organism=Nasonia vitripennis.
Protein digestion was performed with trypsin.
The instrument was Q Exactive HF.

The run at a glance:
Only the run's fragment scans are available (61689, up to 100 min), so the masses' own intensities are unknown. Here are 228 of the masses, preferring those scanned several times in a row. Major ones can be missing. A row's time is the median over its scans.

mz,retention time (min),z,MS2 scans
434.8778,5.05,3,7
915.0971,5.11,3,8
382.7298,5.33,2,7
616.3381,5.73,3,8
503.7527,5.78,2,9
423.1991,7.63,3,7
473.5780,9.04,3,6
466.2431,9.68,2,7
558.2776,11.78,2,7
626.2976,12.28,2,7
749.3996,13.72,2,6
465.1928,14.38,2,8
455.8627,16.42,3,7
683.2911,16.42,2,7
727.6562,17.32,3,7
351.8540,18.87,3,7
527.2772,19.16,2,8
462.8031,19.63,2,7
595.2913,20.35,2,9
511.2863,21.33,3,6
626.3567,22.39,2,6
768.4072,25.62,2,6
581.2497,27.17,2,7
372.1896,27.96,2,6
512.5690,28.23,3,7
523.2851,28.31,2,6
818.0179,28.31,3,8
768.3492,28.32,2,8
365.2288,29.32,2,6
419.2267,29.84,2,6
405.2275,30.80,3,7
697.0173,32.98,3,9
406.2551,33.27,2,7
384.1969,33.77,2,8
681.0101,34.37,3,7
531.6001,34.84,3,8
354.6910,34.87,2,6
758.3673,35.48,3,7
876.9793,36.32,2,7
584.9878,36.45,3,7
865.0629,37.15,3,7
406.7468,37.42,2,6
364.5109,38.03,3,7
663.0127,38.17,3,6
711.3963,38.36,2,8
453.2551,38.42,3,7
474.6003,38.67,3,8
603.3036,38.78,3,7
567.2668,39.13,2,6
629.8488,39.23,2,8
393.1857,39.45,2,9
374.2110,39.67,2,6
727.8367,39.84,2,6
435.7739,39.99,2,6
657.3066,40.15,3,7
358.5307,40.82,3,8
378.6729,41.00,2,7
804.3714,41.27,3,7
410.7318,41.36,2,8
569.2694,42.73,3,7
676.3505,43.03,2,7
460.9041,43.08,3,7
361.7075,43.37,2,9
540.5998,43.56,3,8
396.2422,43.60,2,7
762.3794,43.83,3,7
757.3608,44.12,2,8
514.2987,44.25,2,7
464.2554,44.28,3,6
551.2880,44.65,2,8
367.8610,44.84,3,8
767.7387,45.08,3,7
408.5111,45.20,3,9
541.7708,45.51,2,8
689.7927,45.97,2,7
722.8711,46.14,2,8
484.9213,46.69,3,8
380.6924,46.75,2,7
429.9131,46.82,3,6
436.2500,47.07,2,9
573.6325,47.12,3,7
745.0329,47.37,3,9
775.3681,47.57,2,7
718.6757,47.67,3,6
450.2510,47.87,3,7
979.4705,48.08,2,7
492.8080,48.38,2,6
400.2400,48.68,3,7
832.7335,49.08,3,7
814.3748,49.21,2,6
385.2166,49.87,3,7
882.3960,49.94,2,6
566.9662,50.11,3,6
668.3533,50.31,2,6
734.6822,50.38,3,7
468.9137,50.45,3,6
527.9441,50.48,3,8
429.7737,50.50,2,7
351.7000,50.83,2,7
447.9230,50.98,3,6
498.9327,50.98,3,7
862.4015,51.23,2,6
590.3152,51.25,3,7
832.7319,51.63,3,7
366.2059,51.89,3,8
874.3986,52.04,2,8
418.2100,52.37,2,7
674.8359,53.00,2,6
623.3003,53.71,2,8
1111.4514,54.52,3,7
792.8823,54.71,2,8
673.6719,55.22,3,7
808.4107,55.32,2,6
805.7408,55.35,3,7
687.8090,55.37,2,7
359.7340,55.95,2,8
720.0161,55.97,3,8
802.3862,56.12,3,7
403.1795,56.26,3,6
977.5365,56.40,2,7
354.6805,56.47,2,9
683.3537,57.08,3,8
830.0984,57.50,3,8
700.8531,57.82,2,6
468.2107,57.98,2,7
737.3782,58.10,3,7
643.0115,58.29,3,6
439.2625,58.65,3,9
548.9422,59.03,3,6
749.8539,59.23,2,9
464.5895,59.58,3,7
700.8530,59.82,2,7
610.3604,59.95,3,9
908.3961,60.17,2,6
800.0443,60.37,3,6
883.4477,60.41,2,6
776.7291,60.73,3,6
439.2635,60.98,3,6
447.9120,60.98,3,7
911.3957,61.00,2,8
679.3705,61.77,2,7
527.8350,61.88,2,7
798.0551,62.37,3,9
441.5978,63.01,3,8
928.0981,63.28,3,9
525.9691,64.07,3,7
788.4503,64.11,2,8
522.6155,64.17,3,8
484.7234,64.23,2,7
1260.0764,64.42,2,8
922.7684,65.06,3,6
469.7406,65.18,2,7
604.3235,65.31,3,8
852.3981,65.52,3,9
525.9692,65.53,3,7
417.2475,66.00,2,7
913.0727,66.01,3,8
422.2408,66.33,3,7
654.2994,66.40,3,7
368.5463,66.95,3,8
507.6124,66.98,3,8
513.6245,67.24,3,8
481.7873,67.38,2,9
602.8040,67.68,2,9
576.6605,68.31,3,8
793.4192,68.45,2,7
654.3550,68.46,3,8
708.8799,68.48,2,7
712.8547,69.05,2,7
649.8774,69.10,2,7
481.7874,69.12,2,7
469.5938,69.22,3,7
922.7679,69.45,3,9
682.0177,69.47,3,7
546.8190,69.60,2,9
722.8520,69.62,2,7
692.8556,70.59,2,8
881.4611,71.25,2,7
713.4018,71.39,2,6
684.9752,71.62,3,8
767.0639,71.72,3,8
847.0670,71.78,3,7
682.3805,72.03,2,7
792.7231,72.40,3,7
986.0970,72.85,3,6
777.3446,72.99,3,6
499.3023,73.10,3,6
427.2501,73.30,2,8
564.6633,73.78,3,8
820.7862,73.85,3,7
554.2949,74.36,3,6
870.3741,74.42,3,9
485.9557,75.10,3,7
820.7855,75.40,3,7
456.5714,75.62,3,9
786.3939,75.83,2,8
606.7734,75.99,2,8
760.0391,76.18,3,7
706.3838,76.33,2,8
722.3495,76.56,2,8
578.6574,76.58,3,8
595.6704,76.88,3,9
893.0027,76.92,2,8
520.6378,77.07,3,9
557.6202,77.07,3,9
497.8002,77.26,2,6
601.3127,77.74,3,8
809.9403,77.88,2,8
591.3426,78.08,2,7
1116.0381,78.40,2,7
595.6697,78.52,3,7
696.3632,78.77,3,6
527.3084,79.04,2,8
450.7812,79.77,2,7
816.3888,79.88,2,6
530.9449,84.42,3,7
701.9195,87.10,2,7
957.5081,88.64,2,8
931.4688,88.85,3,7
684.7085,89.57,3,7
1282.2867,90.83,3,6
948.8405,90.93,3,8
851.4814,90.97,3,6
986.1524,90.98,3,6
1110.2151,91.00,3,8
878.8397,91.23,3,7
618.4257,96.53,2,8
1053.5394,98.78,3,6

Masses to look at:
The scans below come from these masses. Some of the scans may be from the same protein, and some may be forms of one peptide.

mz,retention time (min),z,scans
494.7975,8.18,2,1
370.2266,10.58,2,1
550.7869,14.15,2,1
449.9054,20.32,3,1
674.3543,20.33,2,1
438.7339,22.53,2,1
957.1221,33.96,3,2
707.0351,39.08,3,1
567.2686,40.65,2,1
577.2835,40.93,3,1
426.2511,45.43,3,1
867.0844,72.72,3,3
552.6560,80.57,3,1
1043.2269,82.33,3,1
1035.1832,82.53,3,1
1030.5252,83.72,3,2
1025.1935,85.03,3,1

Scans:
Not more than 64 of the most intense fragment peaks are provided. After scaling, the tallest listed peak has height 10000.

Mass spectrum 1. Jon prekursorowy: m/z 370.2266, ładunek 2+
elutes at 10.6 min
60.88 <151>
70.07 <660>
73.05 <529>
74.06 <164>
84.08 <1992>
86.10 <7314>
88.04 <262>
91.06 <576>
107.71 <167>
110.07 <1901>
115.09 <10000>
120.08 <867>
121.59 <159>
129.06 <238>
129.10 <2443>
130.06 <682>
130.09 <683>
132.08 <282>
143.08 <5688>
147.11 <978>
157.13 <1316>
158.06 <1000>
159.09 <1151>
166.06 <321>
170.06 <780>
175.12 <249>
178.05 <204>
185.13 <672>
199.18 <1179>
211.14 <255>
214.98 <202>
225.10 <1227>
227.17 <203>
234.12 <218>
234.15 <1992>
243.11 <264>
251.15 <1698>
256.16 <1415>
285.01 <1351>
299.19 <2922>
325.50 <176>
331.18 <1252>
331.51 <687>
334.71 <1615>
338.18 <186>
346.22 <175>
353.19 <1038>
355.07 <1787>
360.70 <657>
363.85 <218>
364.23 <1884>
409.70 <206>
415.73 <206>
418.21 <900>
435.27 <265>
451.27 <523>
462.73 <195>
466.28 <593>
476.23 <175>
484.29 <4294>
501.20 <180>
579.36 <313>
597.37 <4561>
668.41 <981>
Best match: AALIHSK
Assignment confidence: 99%
Labelled peaks: 115.09 = a2 | 86.10 = imm L/I | 143.08 = b2 | 597.37 = y5 | 484.29 = y4 | 299.19 = y5²⁺ | 129.10 = y1-H2O | 84.08 = imm K-NH3 | 234.15 = y2 | 110.07 = imm H | 364.23 = int LIH | 251.15 = int IH | 334.71 = y6²⁺ | 256.16 = b3 | 157.13 = int AL-CO | 225.10 = int HS | 199.18 = int LI-CO | 353.19 = y3-H2O | 668.41 = y6 | 147.11 = y1 | 130.09 = y1-NH3 | 185.13 = int AL | 466.28 = y4-H2O | 451.27 = int LIHS | 579.36 = y5-H2O | 435.27 = int ALIH | 227.17 = int LI | 338.18 = int IHS

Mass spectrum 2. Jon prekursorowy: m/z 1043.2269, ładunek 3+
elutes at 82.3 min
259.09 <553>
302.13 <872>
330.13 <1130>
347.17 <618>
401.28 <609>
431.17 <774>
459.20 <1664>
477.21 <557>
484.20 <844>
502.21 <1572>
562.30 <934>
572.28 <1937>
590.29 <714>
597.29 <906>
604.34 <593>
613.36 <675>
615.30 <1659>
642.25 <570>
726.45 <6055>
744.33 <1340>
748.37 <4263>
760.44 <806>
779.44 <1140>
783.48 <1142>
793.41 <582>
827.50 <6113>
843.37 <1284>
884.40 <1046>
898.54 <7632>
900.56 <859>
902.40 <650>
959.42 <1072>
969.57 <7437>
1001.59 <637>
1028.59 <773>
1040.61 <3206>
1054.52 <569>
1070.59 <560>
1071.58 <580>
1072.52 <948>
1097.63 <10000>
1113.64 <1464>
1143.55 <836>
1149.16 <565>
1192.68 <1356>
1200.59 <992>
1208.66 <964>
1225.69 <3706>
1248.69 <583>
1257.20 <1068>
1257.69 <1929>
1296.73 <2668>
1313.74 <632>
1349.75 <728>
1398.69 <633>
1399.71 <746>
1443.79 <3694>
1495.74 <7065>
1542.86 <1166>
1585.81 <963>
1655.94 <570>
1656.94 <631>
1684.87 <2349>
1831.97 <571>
Best match: TAEEALESAGLASNKLVFAQGAAATPVELLR
Assignment confidence: 99%
Labelled peaks: 1097.63 = y11 | 898.54 = y8 | 969.57 = y9 | 827.50 = y7 | 726.45 = y6 | 1225.69 = y12 | 1443.79 = y14 | 1040.61 = y10 | 1296.73 = y13 | 1684.87 = b17 | 1257.69 = y25²⁺ iso1 | 615.30 = b6 | 502.21 = b5 | 1113.64 = y22²⁺ | 1192.68 = y24²⁺ | 744.33 = b7 | 1542.86 = y15 | 330.13 = int AEE | 1257.20 = y25²⁺ | 884.40 = b9-H2O | 1208.66 = y12-NH3 | 1585.81 = b16 | 1072.52 = b11 | 597.29 = b6-H2O | 302.13 = b3 | 484.20 = b5-H2O | 1143.55 = b12 | 431.17 = b4 | 1028.59 = y20²⁺ | 902.40 = b9 | 1313.74 = y26²⁺ | 1656.94 = y16 iso1 | 347.17 = int FAQ | 401.28 = y3 | 604.34 = y12-H2O²⁺ | 1248.69 = y25-NH3²⁺ | 793.41 = b16²⁺ | 1831.97 = b18 | 1655.94 = y16 | 1054.52 = b11-H2O | 1149.16 = y23²⁺ | 259.09 = int EE

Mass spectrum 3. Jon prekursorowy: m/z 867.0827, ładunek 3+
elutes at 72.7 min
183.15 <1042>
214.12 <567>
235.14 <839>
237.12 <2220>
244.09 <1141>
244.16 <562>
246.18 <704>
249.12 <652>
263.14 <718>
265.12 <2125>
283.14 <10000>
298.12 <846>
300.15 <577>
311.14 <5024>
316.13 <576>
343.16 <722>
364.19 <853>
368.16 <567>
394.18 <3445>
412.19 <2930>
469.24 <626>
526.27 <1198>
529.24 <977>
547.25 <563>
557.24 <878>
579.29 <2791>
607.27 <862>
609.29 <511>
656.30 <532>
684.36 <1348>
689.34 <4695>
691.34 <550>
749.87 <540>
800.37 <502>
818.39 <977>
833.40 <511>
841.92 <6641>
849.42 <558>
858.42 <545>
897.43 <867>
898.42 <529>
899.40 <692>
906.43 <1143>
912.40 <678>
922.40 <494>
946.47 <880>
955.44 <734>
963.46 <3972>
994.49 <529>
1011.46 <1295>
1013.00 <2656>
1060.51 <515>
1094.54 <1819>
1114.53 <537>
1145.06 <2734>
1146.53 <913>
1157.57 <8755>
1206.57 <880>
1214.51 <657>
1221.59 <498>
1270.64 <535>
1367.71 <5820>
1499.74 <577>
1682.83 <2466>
Best match: YFTYVNEPSMPIPNKEPC(+57.02)WVK
Assignment confidence: 99%
Labelled peaks: 283.14 = a2 | 1157.57 = y9 | 841.92 = y14²⁺ | 1367.71 = y11 | 311.14 = b2 | 689.34 = y5 | 963.46 = y16²⁺ | 394.18 = b3-H2O | 412.19 = b3 | 579.29 = y9²⁺ | 1145.06 = y19²⁺ | 1013.00 = y17²⁺ | 1682.83 = y14 | 237.12 = int TY-CO | 265.12 = int TY | 1094.54 = y18²⁺ | 684.36 = y11²⁺ | 526.27 = int PSMPI | 906.43 = y15²⁺ | 244.09 = int NE | 818.39 = y6 | 946.47 = y7 | 557.24 = b4-H2O | 897.43 = y15-H2O²⁺ | 364.19 = int TYV | 298.12 = int PSM-H2O | 235.14 = int YV-CO | 343.16 = int VNE | 263.14 = int YV | 246.18 = y2 | 899.40 = b7-H2O | 1214.51 = b10-H2O | 249.12 = int FT | 469.24 = int PNKE | 316.13 = int PSM | 214.12 = int VN | 749.87 = y12²⁺ | 656.30 = b5-H2O | 1060.51 = y8 | 833.40 = y14-NH3²⁺ | 800.37 = y6-H2O

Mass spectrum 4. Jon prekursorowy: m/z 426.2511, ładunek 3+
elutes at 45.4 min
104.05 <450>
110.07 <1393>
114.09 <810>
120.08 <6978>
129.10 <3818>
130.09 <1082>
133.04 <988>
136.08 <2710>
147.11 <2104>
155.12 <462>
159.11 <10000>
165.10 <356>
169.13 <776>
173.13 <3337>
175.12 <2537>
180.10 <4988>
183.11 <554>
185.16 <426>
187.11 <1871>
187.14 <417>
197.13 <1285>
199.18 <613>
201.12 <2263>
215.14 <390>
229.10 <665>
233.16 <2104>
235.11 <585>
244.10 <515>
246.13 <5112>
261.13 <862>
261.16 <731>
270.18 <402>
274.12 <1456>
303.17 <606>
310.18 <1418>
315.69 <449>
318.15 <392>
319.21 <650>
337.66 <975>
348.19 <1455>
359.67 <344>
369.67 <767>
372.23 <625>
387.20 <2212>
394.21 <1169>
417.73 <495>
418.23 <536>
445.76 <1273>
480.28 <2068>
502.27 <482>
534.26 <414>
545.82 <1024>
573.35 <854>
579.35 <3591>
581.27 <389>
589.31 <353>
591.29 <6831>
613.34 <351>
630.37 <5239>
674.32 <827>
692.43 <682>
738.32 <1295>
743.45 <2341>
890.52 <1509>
Best match: SVSLFIGGNVRK
Assignment confidence: 99%
Labelled peaks: 159.11 = a2 | 120.08 = imm F | 630.37 = y6 | 129.10 = y1-H2O | 743.45 = y7 | 147.11 = y1 | 187.11 = b2 | 890.52 = y8 | 348.19 = int SLF | 445.76 = y8²⁺ | 130.09 = y1-NH3 | 545.82 = y10²⁺ | 573.35 = y5 | 372.23 = y7²⁺ | 315.69 = y6²⁺ | 613.34 = y6-NH3

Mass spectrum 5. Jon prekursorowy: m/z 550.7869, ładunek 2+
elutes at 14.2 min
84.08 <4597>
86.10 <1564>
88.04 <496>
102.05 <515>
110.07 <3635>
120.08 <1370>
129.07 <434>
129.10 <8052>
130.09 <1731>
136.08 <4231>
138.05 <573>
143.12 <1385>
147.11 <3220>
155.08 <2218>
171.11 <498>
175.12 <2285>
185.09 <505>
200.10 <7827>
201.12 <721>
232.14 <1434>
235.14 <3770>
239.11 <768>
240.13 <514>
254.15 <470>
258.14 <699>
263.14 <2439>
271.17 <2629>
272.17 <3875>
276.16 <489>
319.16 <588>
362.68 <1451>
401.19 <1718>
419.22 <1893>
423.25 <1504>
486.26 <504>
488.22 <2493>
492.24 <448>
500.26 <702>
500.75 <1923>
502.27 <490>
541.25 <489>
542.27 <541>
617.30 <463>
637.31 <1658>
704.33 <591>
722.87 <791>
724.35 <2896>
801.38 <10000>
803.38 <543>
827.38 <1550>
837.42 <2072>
Best match: VYLSHNNPR selected as M+1
Assignment confidence: 99%
Labelled peaks: 136.08 = imm Y | 272.17 = y2 | 235.14 = a2 | 110.07 = imm H | 724.35 = y6 | 263.14 = b2 | 175.12 = y1 | 837.42 = y7 | 500.75 = y8²⁺ | 419.22 = y7²⁺ | 637.31 = y5 | 86.10 = imm L/I | 362.68 = y6²⁺ | 500.26 = y4 | 319.16 = y5²⁺ | 492.24 = y8-NH3²⁺

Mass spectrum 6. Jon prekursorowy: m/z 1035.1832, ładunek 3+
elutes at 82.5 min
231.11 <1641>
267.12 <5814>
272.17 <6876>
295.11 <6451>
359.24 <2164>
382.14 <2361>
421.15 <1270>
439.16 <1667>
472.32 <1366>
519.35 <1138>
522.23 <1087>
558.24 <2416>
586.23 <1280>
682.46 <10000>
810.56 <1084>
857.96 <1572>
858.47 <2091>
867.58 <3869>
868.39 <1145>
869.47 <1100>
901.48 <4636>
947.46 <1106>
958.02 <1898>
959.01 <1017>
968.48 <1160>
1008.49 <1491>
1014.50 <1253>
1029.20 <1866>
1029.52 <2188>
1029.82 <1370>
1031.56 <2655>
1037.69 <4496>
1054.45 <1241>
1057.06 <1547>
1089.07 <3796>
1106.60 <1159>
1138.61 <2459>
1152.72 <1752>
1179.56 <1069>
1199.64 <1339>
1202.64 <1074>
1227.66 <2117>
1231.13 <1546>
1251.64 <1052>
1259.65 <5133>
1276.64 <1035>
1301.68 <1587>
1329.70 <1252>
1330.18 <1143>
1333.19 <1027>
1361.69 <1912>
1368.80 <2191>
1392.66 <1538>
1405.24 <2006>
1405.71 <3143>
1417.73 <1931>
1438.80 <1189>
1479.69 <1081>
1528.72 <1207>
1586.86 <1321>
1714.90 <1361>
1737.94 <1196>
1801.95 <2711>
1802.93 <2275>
Best match: M(+15.99)FSGFGGQVDFISGAAM(+15.99)SEDGLGKPIIALR
Assignment confidence: 99%
Labelled peaks: 682.46 = y6 | 295.11 = b2 | 267.12 = a2 | 1259.65 = y25²⁺ | 901.48 = y18²⁺ | 1037.69 = y10 | 867.58 = y8 | 1089.07 = y21²⁺ | 1801.95 = y18 | 1031.56 = y20²⁺ | 1138.61 = y22²⁺ | 558.24 = a5 | 382.14 = b3 | 1368.80 = y13 | 1029.52 = precursor-NH3³⁺ | 359.24 = y3 | 1227.66 = y25-CH4SO²⁺ | 858.47 = y17²⁺ iso1 | 1405.24 = y28²⁺ | 1361.69 = y27²⁺ | 958.02 = y19²⁺ | 1152.72 = y11 | 439.16 = b4 | 231.11 = b2-CH4SO | 857.96 = y17²⁺ | 1057.06 = y21-CH4SO²⁺ | 1231.13 = y24²⁺ | 472.32 = y4 | 1714.90 = y17 | 1586.86 = y15 | 586.23 = b5 | 421.15 = b4-H2O | 1329.70 = y27-CH4SO²⁺ | 1106.60 = y22-CH4SO²⁺ | 519.35 = y10²⁺ | 810.56 = y7 | 1202.64 = y23²⁺ | 1333.19 = y26²⁺

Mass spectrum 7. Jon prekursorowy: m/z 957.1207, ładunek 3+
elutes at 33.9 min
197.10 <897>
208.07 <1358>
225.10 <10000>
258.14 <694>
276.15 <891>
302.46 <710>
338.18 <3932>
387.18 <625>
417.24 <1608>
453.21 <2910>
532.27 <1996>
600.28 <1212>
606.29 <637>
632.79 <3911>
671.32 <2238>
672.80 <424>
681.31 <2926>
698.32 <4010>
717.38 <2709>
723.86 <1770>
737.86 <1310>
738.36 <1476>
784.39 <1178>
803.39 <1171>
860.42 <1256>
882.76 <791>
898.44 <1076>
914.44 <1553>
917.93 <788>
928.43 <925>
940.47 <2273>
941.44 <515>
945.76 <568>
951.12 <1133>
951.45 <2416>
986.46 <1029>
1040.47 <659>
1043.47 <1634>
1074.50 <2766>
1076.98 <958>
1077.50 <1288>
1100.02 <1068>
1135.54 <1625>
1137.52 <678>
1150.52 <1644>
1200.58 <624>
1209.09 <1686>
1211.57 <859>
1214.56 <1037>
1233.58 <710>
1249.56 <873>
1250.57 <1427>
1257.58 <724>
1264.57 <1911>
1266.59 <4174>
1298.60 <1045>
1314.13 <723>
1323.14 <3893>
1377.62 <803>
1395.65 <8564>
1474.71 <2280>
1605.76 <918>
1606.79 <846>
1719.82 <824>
Best match: SHIDFAINHDNPLPSHGGNEPSKEEK
Assignment confidence: 99%
Labelled peaks: 225.10 = b2 | 1395.65 = y13 | 1266.59 = y23²⁺ | 698.32 = y13²⁺ | 338.18 = b3 | 632.79 = b11²⁺ | 1323.14 = y24²⁺ | 681.31 = b12²⁺ | 453.21 = b4 | 1074.50 = y10 | 717.38 = y6 | 951.45 = precursor-NH3³⁺ | 1474.71 = b13 | 671.32 = b6 | 1264.57 = b11 | 1209.09 = y22²⁺ | 1150.52 = b10 | 1043.47 = y19²⁺ | 1135.54 = y21²⁺ | 738.36 = b13²⁺ iso1 | 737.86 = b13²⁺ | 860.42 = y16²⁺ | 600.28 = b5 | 784.39 = b7 | 803.39 = y15²⁺ | 951.12 = precursor-H2O³⁺ | 898.44 = b8 | 1100.02 = y20²⁺ | 1298.60 = y12 | 986.46 = y18²⁺ | 1076.98 = b20²⁺ | 1605.76 = y15 | 197.10 = a2 | 276.15 = y2 | 1211.57 = y11 | 1719.82 = y16 | 1377.62 = y13-H2O | 917.93 = y17²⁺ | 1257.58 = y23-H2O²⁺ | 1314.13 = y24-H2O²⁺ | 258.14 = y2-H2O | 606.29 = y11²⁺ | 387.18 = y3-H2O | 1200.58 = y22-NH3²⁺ | 672.80 = b12-NH3²⁺

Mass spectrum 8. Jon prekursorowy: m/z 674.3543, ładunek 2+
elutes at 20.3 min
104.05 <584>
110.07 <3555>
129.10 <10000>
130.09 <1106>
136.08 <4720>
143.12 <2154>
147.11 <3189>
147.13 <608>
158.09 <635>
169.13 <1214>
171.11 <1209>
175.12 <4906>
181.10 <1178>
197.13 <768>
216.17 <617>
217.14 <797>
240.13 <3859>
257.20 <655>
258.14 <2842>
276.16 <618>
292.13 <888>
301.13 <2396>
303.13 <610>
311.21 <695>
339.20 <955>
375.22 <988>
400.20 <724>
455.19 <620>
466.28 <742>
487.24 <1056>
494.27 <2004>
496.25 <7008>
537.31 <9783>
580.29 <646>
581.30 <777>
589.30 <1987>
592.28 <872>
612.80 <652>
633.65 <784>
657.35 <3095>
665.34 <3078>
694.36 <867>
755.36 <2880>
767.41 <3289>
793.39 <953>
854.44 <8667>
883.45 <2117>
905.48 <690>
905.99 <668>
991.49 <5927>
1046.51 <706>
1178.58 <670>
Best match: AVSVHSTEPPAPR
Assignment confidence: 99%
Labelled peaks: 537.31 = y5 | 854.44 = y8 | 496.25 = y9²⁺ | 991.49 = y9 | 175.12 = y1 | 240.13 = b3-H2O | 110.07 = imm H | 767.41 = y7 | 665.34 = precursor-H2O²⁺ | 258.14 = b3 | 143.12 = a2 | 494.27 = b5 | 589.30 = y11²⁺ | 171.11 = b2 | 487.24 = y9-H2O²⁺ | 339.20 = b4-H2O | 793.39 = b8-H2O | 581.30 = b6 | 466.28 = a5 | 158.09 = y1-NH3 | 455.19 = int HSTE

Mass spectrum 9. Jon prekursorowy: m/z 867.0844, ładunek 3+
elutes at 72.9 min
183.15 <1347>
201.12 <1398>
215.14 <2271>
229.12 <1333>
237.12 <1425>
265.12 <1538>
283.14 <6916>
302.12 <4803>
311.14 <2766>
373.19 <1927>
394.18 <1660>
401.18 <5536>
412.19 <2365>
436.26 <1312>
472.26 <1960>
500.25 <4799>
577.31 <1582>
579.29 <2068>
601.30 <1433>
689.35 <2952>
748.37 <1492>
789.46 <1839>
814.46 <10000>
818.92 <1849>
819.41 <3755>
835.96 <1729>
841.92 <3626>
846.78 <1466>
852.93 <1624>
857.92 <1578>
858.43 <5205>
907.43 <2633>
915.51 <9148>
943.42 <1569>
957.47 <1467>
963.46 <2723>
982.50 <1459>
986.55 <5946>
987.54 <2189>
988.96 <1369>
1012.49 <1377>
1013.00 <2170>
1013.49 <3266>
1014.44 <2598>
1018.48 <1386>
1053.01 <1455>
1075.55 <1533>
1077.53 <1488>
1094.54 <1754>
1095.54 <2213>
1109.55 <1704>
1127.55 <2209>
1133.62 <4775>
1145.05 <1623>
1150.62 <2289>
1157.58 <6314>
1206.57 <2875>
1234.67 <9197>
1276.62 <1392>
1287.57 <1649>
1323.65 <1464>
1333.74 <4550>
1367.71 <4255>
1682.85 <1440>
The same precursor as scan 3 and at about the same time. The peaks in common include that scan's y9²⁺, y11, y14, y14²⁺, y16²⁺, y17²⁺, y18²⁺ and y19²⁺.
Best match: YFTYVNEPSMPIPNKEPC(+57.02)WVK
Assignment confidence: 90%
Labelled peaks: 283.14 = a2 | 1157.58 = y9 | 401.18 = y6-NH3²⁺ | 1367.71 = y11 | 841.92 = y14²⁺ | 1013.49 = y17²⁺ iso1 | 689.35 = y5 | 311.14 = b2 | 963.46 = y16²⁺ | 1014.44 = b8 | 412.19 = b3 | 1013.00 = y17²⁺ | 579.29 = y9²⁺ | 1094.54 = y18²⁺ | 394.18 = b3-H2O | 1145.05 = y19²⁺ | 1682.85 = y14

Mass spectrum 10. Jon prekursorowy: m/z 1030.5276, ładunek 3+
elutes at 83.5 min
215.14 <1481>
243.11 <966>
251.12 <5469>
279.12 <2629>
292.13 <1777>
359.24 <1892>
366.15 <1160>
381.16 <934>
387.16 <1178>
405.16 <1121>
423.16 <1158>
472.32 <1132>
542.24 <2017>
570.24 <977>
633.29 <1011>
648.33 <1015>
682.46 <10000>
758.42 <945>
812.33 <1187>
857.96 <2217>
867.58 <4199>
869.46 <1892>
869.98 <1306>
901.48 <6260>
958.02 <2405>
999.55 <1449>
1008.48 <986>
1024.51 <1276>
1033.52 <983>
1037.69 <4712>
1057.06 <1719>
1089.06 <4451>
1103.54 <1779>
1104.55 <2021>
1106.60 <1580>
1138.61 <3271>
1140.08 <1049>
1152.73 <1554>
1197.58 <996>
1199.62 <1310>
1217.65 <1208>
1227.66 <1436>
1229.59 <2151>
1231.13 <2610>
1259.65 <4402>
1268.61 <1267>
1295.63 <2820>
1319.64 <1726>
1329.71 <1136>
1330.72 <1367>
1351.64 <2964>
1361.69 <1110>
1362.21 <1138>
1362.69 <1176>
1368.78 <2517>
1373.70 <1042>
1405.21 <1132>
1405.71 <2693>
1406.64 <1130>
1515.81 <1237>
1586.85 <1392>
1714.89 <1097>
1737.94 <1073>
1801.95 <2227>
Best match: MFSGFGGQVDFISGAAM(+15.99)SEDGLGKPIIALR selected as M+2
Assignment confidence: 90%
Labelled peaks: 682.46 = y6 | 901.48 = y18²⁺ | 251.12 = a2 | 1037.69 = y10 | 1089.06 = y21²⁺ | 1259.65 = y25²⁺ | 867.58 = y8 | 1138.61 = y22²⁺ | 1405.71 = y28²⁺ iso1 | 279.12 = b2 | 1231.13 = y24²⁺ | 1368.78 = y13 | 958.02 = y19²⁺ | 1801.95 = y18 | 857.96 = y17²⁺ | 542.24 = a5 | 359.24 = y3 | 292.13 = int FSG | 1057.06 = y21-CH4SO²⁺ | 1106.60 = y22-CH4SO²⁺ | 1227.66 = y25-CH4SO²⁺ | 1586.85 = y15 | 1515.81 = y14 | 812.33 = b8 | 366.15 = b3 | 423.16 = b4 | 472.32 = y4 | 1405.21 = y28²⁺ | 405.16 = b4-H2O | 1361.69 = y27²⁺ | 1714.89 = y17 | 1737.94 = y18-CH4SO | 570.24 = b5 | 243.11 = int GGQ | 758.42 = y14²⁺

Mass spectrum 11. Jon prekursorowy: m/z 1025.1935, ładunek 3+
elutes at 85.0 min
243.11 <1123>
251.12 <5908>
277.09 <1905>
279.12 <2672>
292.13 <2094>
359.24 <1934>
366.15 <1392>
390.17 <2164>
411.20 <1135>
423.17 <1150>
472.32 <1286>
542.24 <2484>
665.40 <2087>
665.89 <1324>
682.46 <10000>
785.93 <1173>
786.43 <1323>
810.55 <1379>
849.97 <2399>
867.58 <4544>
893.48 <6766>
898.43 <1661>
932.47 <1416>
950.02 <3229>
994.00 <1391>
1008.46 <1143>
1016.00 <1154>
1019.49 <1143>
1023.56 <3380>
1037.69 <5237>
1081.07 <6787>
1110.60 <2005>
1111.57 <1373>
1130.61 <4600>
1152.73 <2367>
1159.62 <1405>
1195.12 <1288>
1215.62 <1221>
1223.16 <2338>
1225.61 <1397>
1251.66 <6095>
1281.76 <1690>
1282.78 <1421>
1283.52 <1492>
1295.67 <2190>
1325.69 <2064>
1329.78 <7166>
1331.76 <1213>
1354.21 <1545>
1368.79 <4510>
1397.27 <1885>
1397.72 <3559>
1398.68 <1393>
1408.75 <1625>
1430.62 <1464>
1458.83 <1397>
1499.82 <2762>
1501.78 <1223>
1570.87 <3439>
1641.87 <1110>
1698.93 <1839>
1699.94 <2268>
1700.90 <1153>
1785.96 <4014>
Best match: MFSGFGGQVDFISGAAMSEDGLGKPIIALR selected as M+2
Assignment confidence: 95%
Labelled peaks: 682.46 = y6 | 1081.07 = y21²⁺ | 893.48 = y18²⁺ | 1251.66 = y25²⁺ | 251.12 = a2 | 1037.69 = y10 | 1130.61 = y22²⁺ | 867.58 = y8 | 1368.79 = y13 | 1785.96 = y18 | 1570.87 = y15 | 1023.56 = y20²⁺ | 950.02 = y19²⁺ | 1499.82 = y14 | 279.12 = b2 | 849.97 = y17²⁺ | 1152.73 = y11 | 1223.16 = y24²⁺ | 1699.94 = y17 iso1 | 292.13 = int FSG | 359.24 = y3 | 1698.93 = y17 | 1281.76 = y12 | 1430.62 = b14 | 366.15 = b3 | 810.55 = y7 | 786.43 = y15²⁺ iso1 | 472.32 = y4 | 785.93 = y15²⁺ | 423.17 = b4 | 243.11 = int GGQ | 1641.87 = y16

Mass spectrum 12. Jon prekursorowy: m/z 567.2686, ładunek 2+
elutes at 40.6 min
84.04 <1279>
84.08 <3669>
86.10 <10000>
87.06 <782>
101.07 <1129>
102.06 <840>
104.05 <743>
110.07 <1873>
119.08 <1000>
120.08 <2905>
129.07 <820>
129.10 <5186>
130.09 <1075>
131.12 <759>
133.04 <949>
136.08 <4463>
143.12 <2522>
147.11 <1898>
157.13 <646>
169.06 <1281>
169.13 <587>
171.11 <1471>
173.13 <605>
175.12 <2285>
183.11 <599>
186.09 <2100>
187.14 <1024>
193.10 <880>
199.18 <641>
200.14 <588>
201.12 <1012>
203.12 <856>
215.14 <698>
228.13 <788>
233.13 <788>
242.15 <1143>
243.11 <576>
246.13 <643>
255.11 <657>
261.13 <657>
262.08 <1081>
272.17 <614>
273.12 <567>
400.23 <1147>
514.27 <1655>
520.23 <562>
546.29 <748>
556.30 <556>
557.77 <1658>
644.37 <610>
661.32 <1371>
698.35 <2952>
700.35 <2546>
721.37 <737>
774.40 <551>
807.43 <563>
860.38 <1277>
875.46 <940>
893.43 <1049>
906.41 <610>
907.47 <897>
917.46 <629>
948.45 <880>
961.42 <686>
Best match: GAGGPTM(+15.99)PHHR
Assignment confidence: 90%
Labelled peaks: 175.12 = y1 | 186.09 = b3 | 110.07 = imm H | 101.07 = a2 | 948.45 = y8 | 129.07 = b2 | 546.29 = y4 | 104.05 = imm M | 243.11 = b4
Probably mixed in: GLTC(+57.02)WNGPAR (2+), giving 171.11 = b2 | 400.23 = y4 | 514.27 = y5 | 700.35 = y6 | 860.38 = y7

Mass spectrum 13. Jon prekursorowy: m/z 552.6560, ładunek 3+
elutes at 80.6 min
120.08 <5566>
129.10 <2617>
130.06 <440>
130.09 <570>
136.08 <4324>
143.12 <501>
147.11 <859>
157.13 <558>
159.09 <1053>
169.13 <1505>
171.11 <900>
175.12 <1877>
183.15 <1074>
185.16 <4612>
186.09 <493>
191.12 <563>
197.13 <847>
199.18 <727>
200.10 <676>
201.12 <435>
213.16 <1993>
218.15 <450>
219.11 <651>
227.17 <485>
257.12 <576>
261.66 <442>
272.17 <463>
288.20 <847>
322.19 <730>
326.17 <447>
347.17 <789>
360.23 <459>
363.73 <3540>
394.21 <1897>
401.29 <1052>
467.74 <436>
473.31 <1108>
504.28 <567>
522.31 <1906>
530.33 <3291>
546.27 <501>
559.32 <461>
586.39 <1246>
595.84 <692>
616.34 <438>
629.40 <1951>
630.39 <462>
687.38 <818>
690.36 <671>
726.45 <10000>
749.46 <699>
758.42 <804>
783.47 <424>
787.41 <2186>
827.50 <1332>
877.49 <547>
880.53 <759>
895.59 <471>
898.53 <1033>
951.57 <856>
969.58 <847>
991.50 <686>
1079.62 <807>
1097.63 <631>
Relative to scan 2, the neutral mass is about 1471.71 Da lighter. The peaks in common include that scan's y3, y6, y7, y8, y9 and y11. Moved by the same mass: that scan's b17 to 213.16 (b2 here).
Best match: LVFAQGAAATPVELLR
Assignment confidence: 99%
Labelled peaks: 726.45 = y6 | 120.08 = imm F | 185.16 = a2 | 363.73 = y6²⁺ | 530.33 = y4 | 213.16 = b2 | 629.40 = y5 | 175.12 = y1 | 169.13 = int PV-CO | 827.50 = y7 | 401.29 = y3 | 898.53 = y8 | 951.57 = y9-H2O | 288.20 = y2 | 197.13 = int PV | 969.58 = y9 | 687.38 = b7 | 1079.62 = y11-H2O | 758.42 = b8 | 347.17 = int FAQ | 199.18 = int LL-CO | 200.10 = int AQ | 219.11 = int FA | 1097.63 = y11 | 257.12 = int AQG | 191.12 = int FA-CO | 186.09 = int QG | 227.17 = int LL | 559.32 = b5 | 360.23 = b3 | 326.17 = int PVE | 616.34 = b6

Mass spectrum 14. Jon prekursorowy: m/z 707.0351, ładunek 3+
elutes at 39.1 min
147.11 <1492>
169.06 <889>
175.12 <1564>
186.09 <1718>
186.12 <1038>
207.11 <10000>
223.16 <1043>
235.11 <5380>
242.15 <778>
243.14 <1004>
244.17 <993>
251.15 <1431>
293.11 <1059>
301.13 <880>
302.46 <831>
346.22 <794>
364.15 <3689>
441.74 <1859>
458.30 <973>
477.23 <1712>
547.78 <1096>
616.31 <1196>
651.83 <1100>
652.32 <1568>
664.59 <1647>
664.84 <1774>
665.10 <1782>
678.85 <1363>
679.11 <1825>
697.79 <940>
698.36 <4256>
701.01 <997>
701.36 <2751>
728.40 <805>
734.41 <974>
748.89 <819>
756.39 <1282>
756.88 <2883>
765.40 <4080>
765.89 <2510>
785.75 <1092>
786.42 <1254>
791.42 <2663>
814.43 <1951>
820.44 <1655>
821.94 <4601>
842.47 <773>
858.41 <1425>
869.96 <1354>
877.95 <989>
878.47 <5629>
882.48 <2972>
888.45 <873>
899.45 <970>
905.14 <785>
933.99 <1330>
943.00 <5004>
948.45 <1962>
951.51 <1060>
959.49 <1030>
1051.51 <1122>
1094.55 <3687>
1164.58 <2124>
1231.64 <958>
Best match: AYELIQVAHPDHREALEK
Assignment confidence: 99%
Labelled peaks: 207.11 = a2 | 878.47 = y15²⁺ | 235.11 = b2 | 943.00 = y16²⁺ | 821.94 = y14²⁺ | 765.40 = y13²⁺ | 364.15 = b3 | 1094.55 = y9 | 882.48 = y7 | 756.88 = b13-H2O²⁺ | 701.36 = y12²⁺ | 765.89 = b13²⁺ | 441.74 = y7²⁺ | 477.23 = b4 | 147.11 = y1 | 869.96 = y15-NH3²⁺ | 933.99 = y16-H2O²⁺ | 756.39 = y13-H2O²⁺ | 616.31 = y10²⁺ | 651.83 = y11²⁺ | 547.78 = y9²⁺ | 293.11 = int YE | 243.14 = int EL | 1231.64 = y10 | 728.40 = y6-NH3 | 242.15 = int IQ

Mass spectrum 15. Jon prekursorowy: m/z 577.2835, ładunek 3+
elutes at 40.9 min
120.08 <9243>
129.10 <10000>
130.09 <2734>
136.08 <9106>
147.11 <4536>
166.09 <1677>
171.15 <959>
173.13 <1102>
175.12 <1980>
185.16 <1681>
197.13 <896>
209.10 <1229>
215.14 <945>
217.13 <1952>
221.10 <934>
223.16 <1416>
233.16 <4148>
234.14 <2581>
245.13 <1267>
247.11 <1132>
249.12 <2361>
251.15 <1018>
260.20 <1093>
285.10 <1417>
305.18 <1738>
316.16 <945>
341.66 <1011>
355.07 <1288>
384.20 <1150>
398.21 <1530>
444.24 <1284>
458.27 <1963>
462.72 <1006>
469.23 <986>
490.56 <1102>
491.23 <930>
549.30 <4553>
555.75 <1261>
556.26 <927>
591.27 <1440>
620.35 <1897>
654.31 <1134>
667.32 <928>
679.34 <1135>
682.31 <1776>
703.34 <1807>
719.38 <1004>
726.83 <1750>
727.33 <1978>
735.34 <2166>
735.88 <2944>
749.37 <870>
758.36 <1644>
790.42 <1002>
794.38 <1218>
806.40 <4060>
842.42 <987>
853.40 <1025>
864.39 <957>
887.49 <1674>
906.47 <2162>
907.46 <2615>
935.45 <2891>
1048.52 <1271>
Best match: LFHM(+15.99)HLEGEAPFASK
Assignment confidence: 99%
Labelled peaks: 129.10 = y1-H2O | 120.08 = imm F | 549.30 = y5 | 147.11 = y1 | 233.16 = a2 | 806.40 = y8 | 935.45 = y9 | 130.09 = y1-NH3 | 234.14 = y2 | 735.34 = y13²⁺ | 727.33 = y13-NH3²⁺ iso1 | 217.13 = int PF-CO | 620.35 = y6 | 703.34 = y13-CH4SO²⁺ | 682.31 = b5 | 726.83 = y13-NH3²⁺ | 305.18 = y3 | 591.27 = b10²⁺ | 285.10 = int HM(+15.99) | 223.16 = int HL-CO | 245.13 = int PF | 555.75 = b9²⁺ | 490.56 = y13³⁺ | 251.15 = int HL | 341.66 = b5²⁺ | 462.72 = b7²⁺ | 316.16 = int APF | 491.23 = b8²⁺

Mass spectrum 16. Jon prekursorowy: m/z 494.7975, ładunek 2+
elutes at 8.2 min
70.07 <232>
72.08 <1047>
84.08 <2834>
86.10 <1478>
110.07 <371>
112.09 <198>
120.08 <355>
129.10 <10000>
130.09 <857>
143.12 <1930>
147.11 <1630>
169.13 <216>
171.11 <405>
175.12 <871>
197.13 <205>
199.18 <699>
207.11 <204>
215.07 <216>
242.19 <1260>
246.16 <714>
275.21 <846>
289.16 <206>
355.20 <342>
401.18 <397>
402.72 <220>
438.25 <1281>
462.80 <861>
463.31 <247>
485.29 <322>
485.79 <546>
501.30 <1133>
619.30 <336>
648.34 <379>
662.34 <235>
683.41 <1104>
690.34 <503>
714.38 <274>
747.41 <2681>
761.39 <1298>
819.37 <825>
Best match: LKVM(+15.99)PEKK
Assignment confidence: 99%
Labelled peaks: 129.10 = y1-H2O | 84.08 = imm K-NH3 | 747.41 = y6 | 147.11 = y1 | 86.10 = imm L/I | 438.25 = y7²⁺ | 242.19 = b2 | 501.30 = y4 | 683.41 = y6-CH4SO | 72.08 = imm V | 462.80 = precursor-CH4SO²⁺ | 130.09 = y1-NH3 | 275.21 = y2 | 485.79 = precursor-H2O²⁺ | 648.34 = y5 | 355.20 = int PEK | 714.38 = b6 | 70.07 = imm P

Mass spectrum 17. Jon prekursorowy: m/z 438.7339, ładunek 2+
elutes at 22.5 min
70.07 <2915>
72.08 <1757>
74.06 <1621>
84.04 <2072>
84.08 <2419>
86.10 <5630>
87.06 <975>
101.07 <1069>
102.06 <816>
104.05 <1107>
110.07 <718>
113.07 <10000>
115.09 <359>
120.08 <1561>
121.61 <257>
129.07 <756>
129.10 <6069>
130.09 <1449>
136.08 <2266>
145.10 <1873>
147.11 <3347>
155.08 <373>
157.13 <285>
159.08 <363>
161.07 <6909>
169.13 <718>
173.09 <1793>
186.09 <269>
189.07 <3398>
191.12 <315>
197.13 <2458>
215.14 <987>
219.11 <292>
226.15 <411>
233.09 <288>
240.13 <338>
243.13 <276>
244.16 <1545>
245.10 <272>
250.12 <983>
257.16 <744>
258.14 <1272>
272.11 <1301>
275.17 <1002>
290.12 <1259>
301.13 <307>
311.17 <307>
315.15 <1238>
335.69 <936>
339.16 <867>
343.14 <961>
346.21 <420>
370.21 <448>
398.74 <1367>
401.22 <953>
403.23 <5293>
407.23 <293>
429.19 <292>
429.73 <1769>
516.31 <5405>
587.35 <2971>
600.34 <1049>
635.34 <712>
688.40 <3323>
Best match: GMTALGAQK
Assignment confidence: 99%
Labelled peaks: 161.07 = a2 | 129.10 = y1-H2O | 86.10 = imm L/I | 516.31 = y5 | 403.23 = y4 | 189.07 = b2 | 147.11 = y1 | 688.40 = y7 | 587.35 = y6 | 84.08 = imm K-NH3 | 84.04 = imm Q-NH3 | 145.10 = int TA-CO | 173.09 = int TA | 429.73 = precursor-H2O²⁺ | 74.06 = imm T | 130.09 = y1-NH3 | 272.11 = b3-H2O | 258.14 = y2-NH3 | 290.12 = b3 | 104.05 = imm M | 101.07 = imm Q | 275.17 = y2 | 343.14 = b4-H2O | 401.22 = y8-H2O²⁺ | 335.69 = y7-H2O²⁺ | 129.07 = int GA | 257.16 = y2-H2O | 370.21 = int LGAQ | 346.21 = y3 | 155.08 = int TA-H2O | 233.09 = int MT

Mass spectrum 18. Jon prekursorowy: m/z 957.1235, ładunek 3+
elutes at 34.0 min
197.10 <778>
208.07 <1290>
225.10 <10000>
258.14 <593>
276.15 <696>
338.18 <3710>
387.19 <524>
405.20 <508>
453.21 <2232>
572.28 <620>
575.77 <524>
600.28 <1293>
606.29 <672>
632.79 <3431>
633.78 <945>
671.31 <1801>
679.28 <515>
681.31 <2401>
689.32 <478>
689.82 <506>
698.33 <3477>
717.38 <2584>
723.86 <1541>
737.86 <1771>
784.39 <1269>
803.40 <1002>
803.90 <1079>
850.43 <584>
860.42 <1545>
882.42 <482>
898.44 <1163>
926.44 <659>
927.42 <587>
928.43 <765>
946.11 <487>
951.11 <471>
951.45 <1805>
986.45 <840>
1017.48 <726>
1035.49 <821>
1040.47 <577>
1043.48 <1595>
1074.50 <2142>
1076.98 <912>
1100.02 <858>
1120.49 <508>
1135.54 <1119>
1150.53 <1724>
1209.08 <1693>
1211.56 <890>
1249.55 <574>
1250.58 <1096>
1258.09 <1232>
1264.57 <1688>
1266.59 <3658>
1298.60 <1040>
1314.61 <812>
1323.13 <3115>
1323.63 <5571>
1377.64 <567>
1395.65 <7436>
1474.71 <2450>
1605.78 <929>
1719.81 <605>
Same precursor as scan 7 and at about the same time. Shared peaks include scan 7's y16²⁺, y18²⁺, y19²⁺, y20²⁺, y21²⁺, y22²⁺, y23²⁺ and y24²⁺.
Best match: SHIDFAINHDNPLPSHGGNEPSKEEK
Assignment confidence: 99%
Labelled peaks: 225.10 = b2 | 1395.65 = y13 | 1323.63 = y24²⁺ iso1 | 338.18 = b3 | 1266.59 = y23²⁺ | 698.33 = y13²⁺ | 632.79 = b11²⁺ | 1323.13 = y24²⁺ | 717.38 = y6 | 1474.71 = b13 | 681.31 = b12²⁺ | 453.21 = b4 | 1074.50 = y10 | 951.45 = precursor-NH3³⁺ | 671.31 = b6 | 737.86 = b13²⁺ | 1150.53 = b10 | 1209.08 = y22²⁺ | 1264.57 = b11 | 1043.48 = y19²⁺ | 860.42 = y16²⁺ | 600.28 = b5 | 784.39 = b7 | 898.44 = b8 | 1135.54 = y21²⁺ | 803.90 = y15²⁺ iso1 | 1298.60 = y12 | 803.40 = y15²⁺ | 1605.78 = y15 | 1076.98 = b20²⁺ | 1211.56 = y11 | 1100.02 = y20²⁺ | 986.45 = y18²⁺ | 1035.49 = b9 | 1314.61 = y24-NH3²⁺ | 197.10 = a2 | 1017.48 = y9 | 276.15 = y2 | 606.29 = y11²⁺ | 572.28 = a5 | 1719.81 = y16 | 258.14 = y2-H2O | 1377.64 = y13-H2O | 575.77 = b10²⁺ | 387.19 = y3-H2O | 405.20 = y3 | 689.82 = y13-NH3²⁺ | 882.42 = y24³⁺ | 689.32 = y13-H2O²⁺ | 951.11 = precursor-H2O³⁺

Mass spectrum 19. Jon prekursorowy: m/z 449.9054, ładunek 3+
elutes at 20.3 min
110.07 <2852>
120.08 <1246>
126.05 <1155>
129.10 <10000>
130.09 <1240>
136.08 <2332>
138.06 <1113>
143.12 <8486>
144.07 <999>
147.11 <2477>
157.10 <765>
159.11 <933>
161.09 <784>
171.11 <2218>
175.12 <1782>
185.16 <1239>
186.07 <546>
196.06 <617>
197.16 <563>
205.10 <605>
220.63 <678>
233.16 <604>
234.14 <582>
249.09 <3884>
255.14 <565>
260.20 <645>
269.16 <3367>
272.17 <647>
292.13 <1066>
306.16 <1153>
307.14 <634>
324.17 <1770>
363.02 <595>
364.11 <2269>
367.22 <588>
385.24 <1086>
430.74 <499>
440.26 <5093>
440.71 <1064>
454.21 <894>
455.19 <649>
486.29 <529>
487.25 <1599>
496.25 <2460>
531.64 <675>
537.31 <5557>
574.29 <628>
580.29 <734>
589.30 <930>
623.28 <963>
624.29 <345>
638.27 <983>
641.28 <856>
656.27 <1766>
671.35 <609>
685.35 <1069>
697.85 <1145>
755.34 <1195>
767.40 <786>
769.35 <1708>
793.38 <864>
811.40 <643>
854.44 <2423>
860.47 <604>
Same neutral mass as scan 8, at another charge and at about the same time. The peaks in common include scan 8's b2, y1, y5, y7, y8, y9²⁺ and y11²⁺.
Best match: AVSVHSTEPPAPR
Assignment confidence: 99%
Labelled peaks: 143.12 = a2 | 537.31 = y5 | 440.26 = y4 | 269.16 = y5²⁺ | 110.07 = imm H | 496.25 = y9²⁺ | 854.44 = y8 | 171.11 = b2 | 175.12 = y1 | 324.17 = int SVH | 487.25 = y9-H2O²⁺ | 306.16 = int SVH-H2O | 589.30 = y11²⁺ | 793.38 = b8-H2O | 767.40 = y7 | 580.29 = y11-H2O²⁺ | 220.63 = y4²⁺ | 455.19 = int HSTE | 272.17 = y2 | 811.40 = b8 | 255.14 = y2-NH3

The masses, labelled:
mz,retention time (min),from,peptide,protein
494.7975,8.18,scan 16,LKVM(+15.99)PEKK,Acetyl-CoA hydrolase (A0A7M7QU47)
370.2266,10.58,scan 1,AALIHSK,Acetyl-CoA hydrolase (A0A7M7QU47)
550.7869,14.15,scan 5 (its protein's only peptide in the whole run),VYLSHNNPR selected as M+1,Flavin-containing monooxygenase (A0A7M7G497) (rests on one peptide)
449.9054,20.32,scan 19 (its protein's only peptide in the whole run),AVSVHSTEPPAPR,SWI/SNF Subunit INI1 DNA binding domain-containing protein (A0A7M7Q9Q3) (rests on one peptide)
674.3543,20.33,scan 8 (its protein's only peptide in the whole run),AVSVHSTEPPAPR,SWI/SNF Subunit INI1 DNA binding domain-containing protein (A0A7M7Q9Q3) (rests on one peptide)
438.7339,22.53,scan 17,GMTALGAQK,Acetyl-CoA hydrolase (A0A7M7QU47)
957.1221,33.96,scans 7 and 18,SHIDFAINHDNPLPSHGGNEPSKEEK,Acetyl-CoA hydrolase (A0A7M7QU47)
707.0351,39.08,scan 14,AYELIQVAHPDHREALEK,Acetyl-CoA hydrolase (A0A7M7QU47)
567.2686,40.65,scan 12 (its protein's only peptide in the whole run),GAGGPTM(+15.99)PHHR,non-specific serine/threonine protein kinase (A0A7M7LNA5) (rests on one peptide)
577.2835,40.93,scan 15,LFHM(+15.99)HLEGEAPFASK,Acetyl-CoA hydrolase (A0A7M7QU47)
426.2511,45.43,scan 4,SVSLFIGGNVRK,Acetyl-CoA hydrolase (A0A7M7QU47)
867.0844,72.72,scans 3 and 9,YFTYVNEPSMPIPNKEPC(+57.02)WVK,Acetyl-CoA hydrolase (A0A7M7QU47)
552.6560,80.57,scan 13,LVFAQGAAATPVELLR,Acetyl-CoA hydrolase (A0A7M7QU47)
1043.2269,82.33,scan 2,TAEEALESAGLASNKLVFAQGAAATPVELLR,Acetyl-CoA hydrolase (A0A7M7QU47)
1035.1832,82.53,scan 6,M(+15.99)FSGFGGQVDFISGAAM(+15.99)SEDGLGKPIIALR,Acetyl-CoA hydrolase (A0A7M7QU47)
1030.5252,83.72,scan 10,MFSGFGGQVDFISGAAM(+15.99)SEDGLGKPIIALR selected as M+2,Acetyl-CoA hydrolase (A0A7M7QU47)
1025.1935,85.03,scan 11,MFSGFGGQVDFISGAAMSEDGLGKPIIALR selected as M+2,Acetyl-CoA hydrolase (A0A7M7QU47)

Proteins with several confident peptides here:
- Scans 1, 2, 3, 4, 6, 7, 9, 10, 11, 13, 14, 15, 16, 17 and 18: 11 peptides of Acetyl-CoA hydrolase (A0A7M7QU47). These scans cover residues 29-89, 96-110, 118-129, 184-190, 212-237, 372-401, 449-466 and 472-479 of its 481 residues.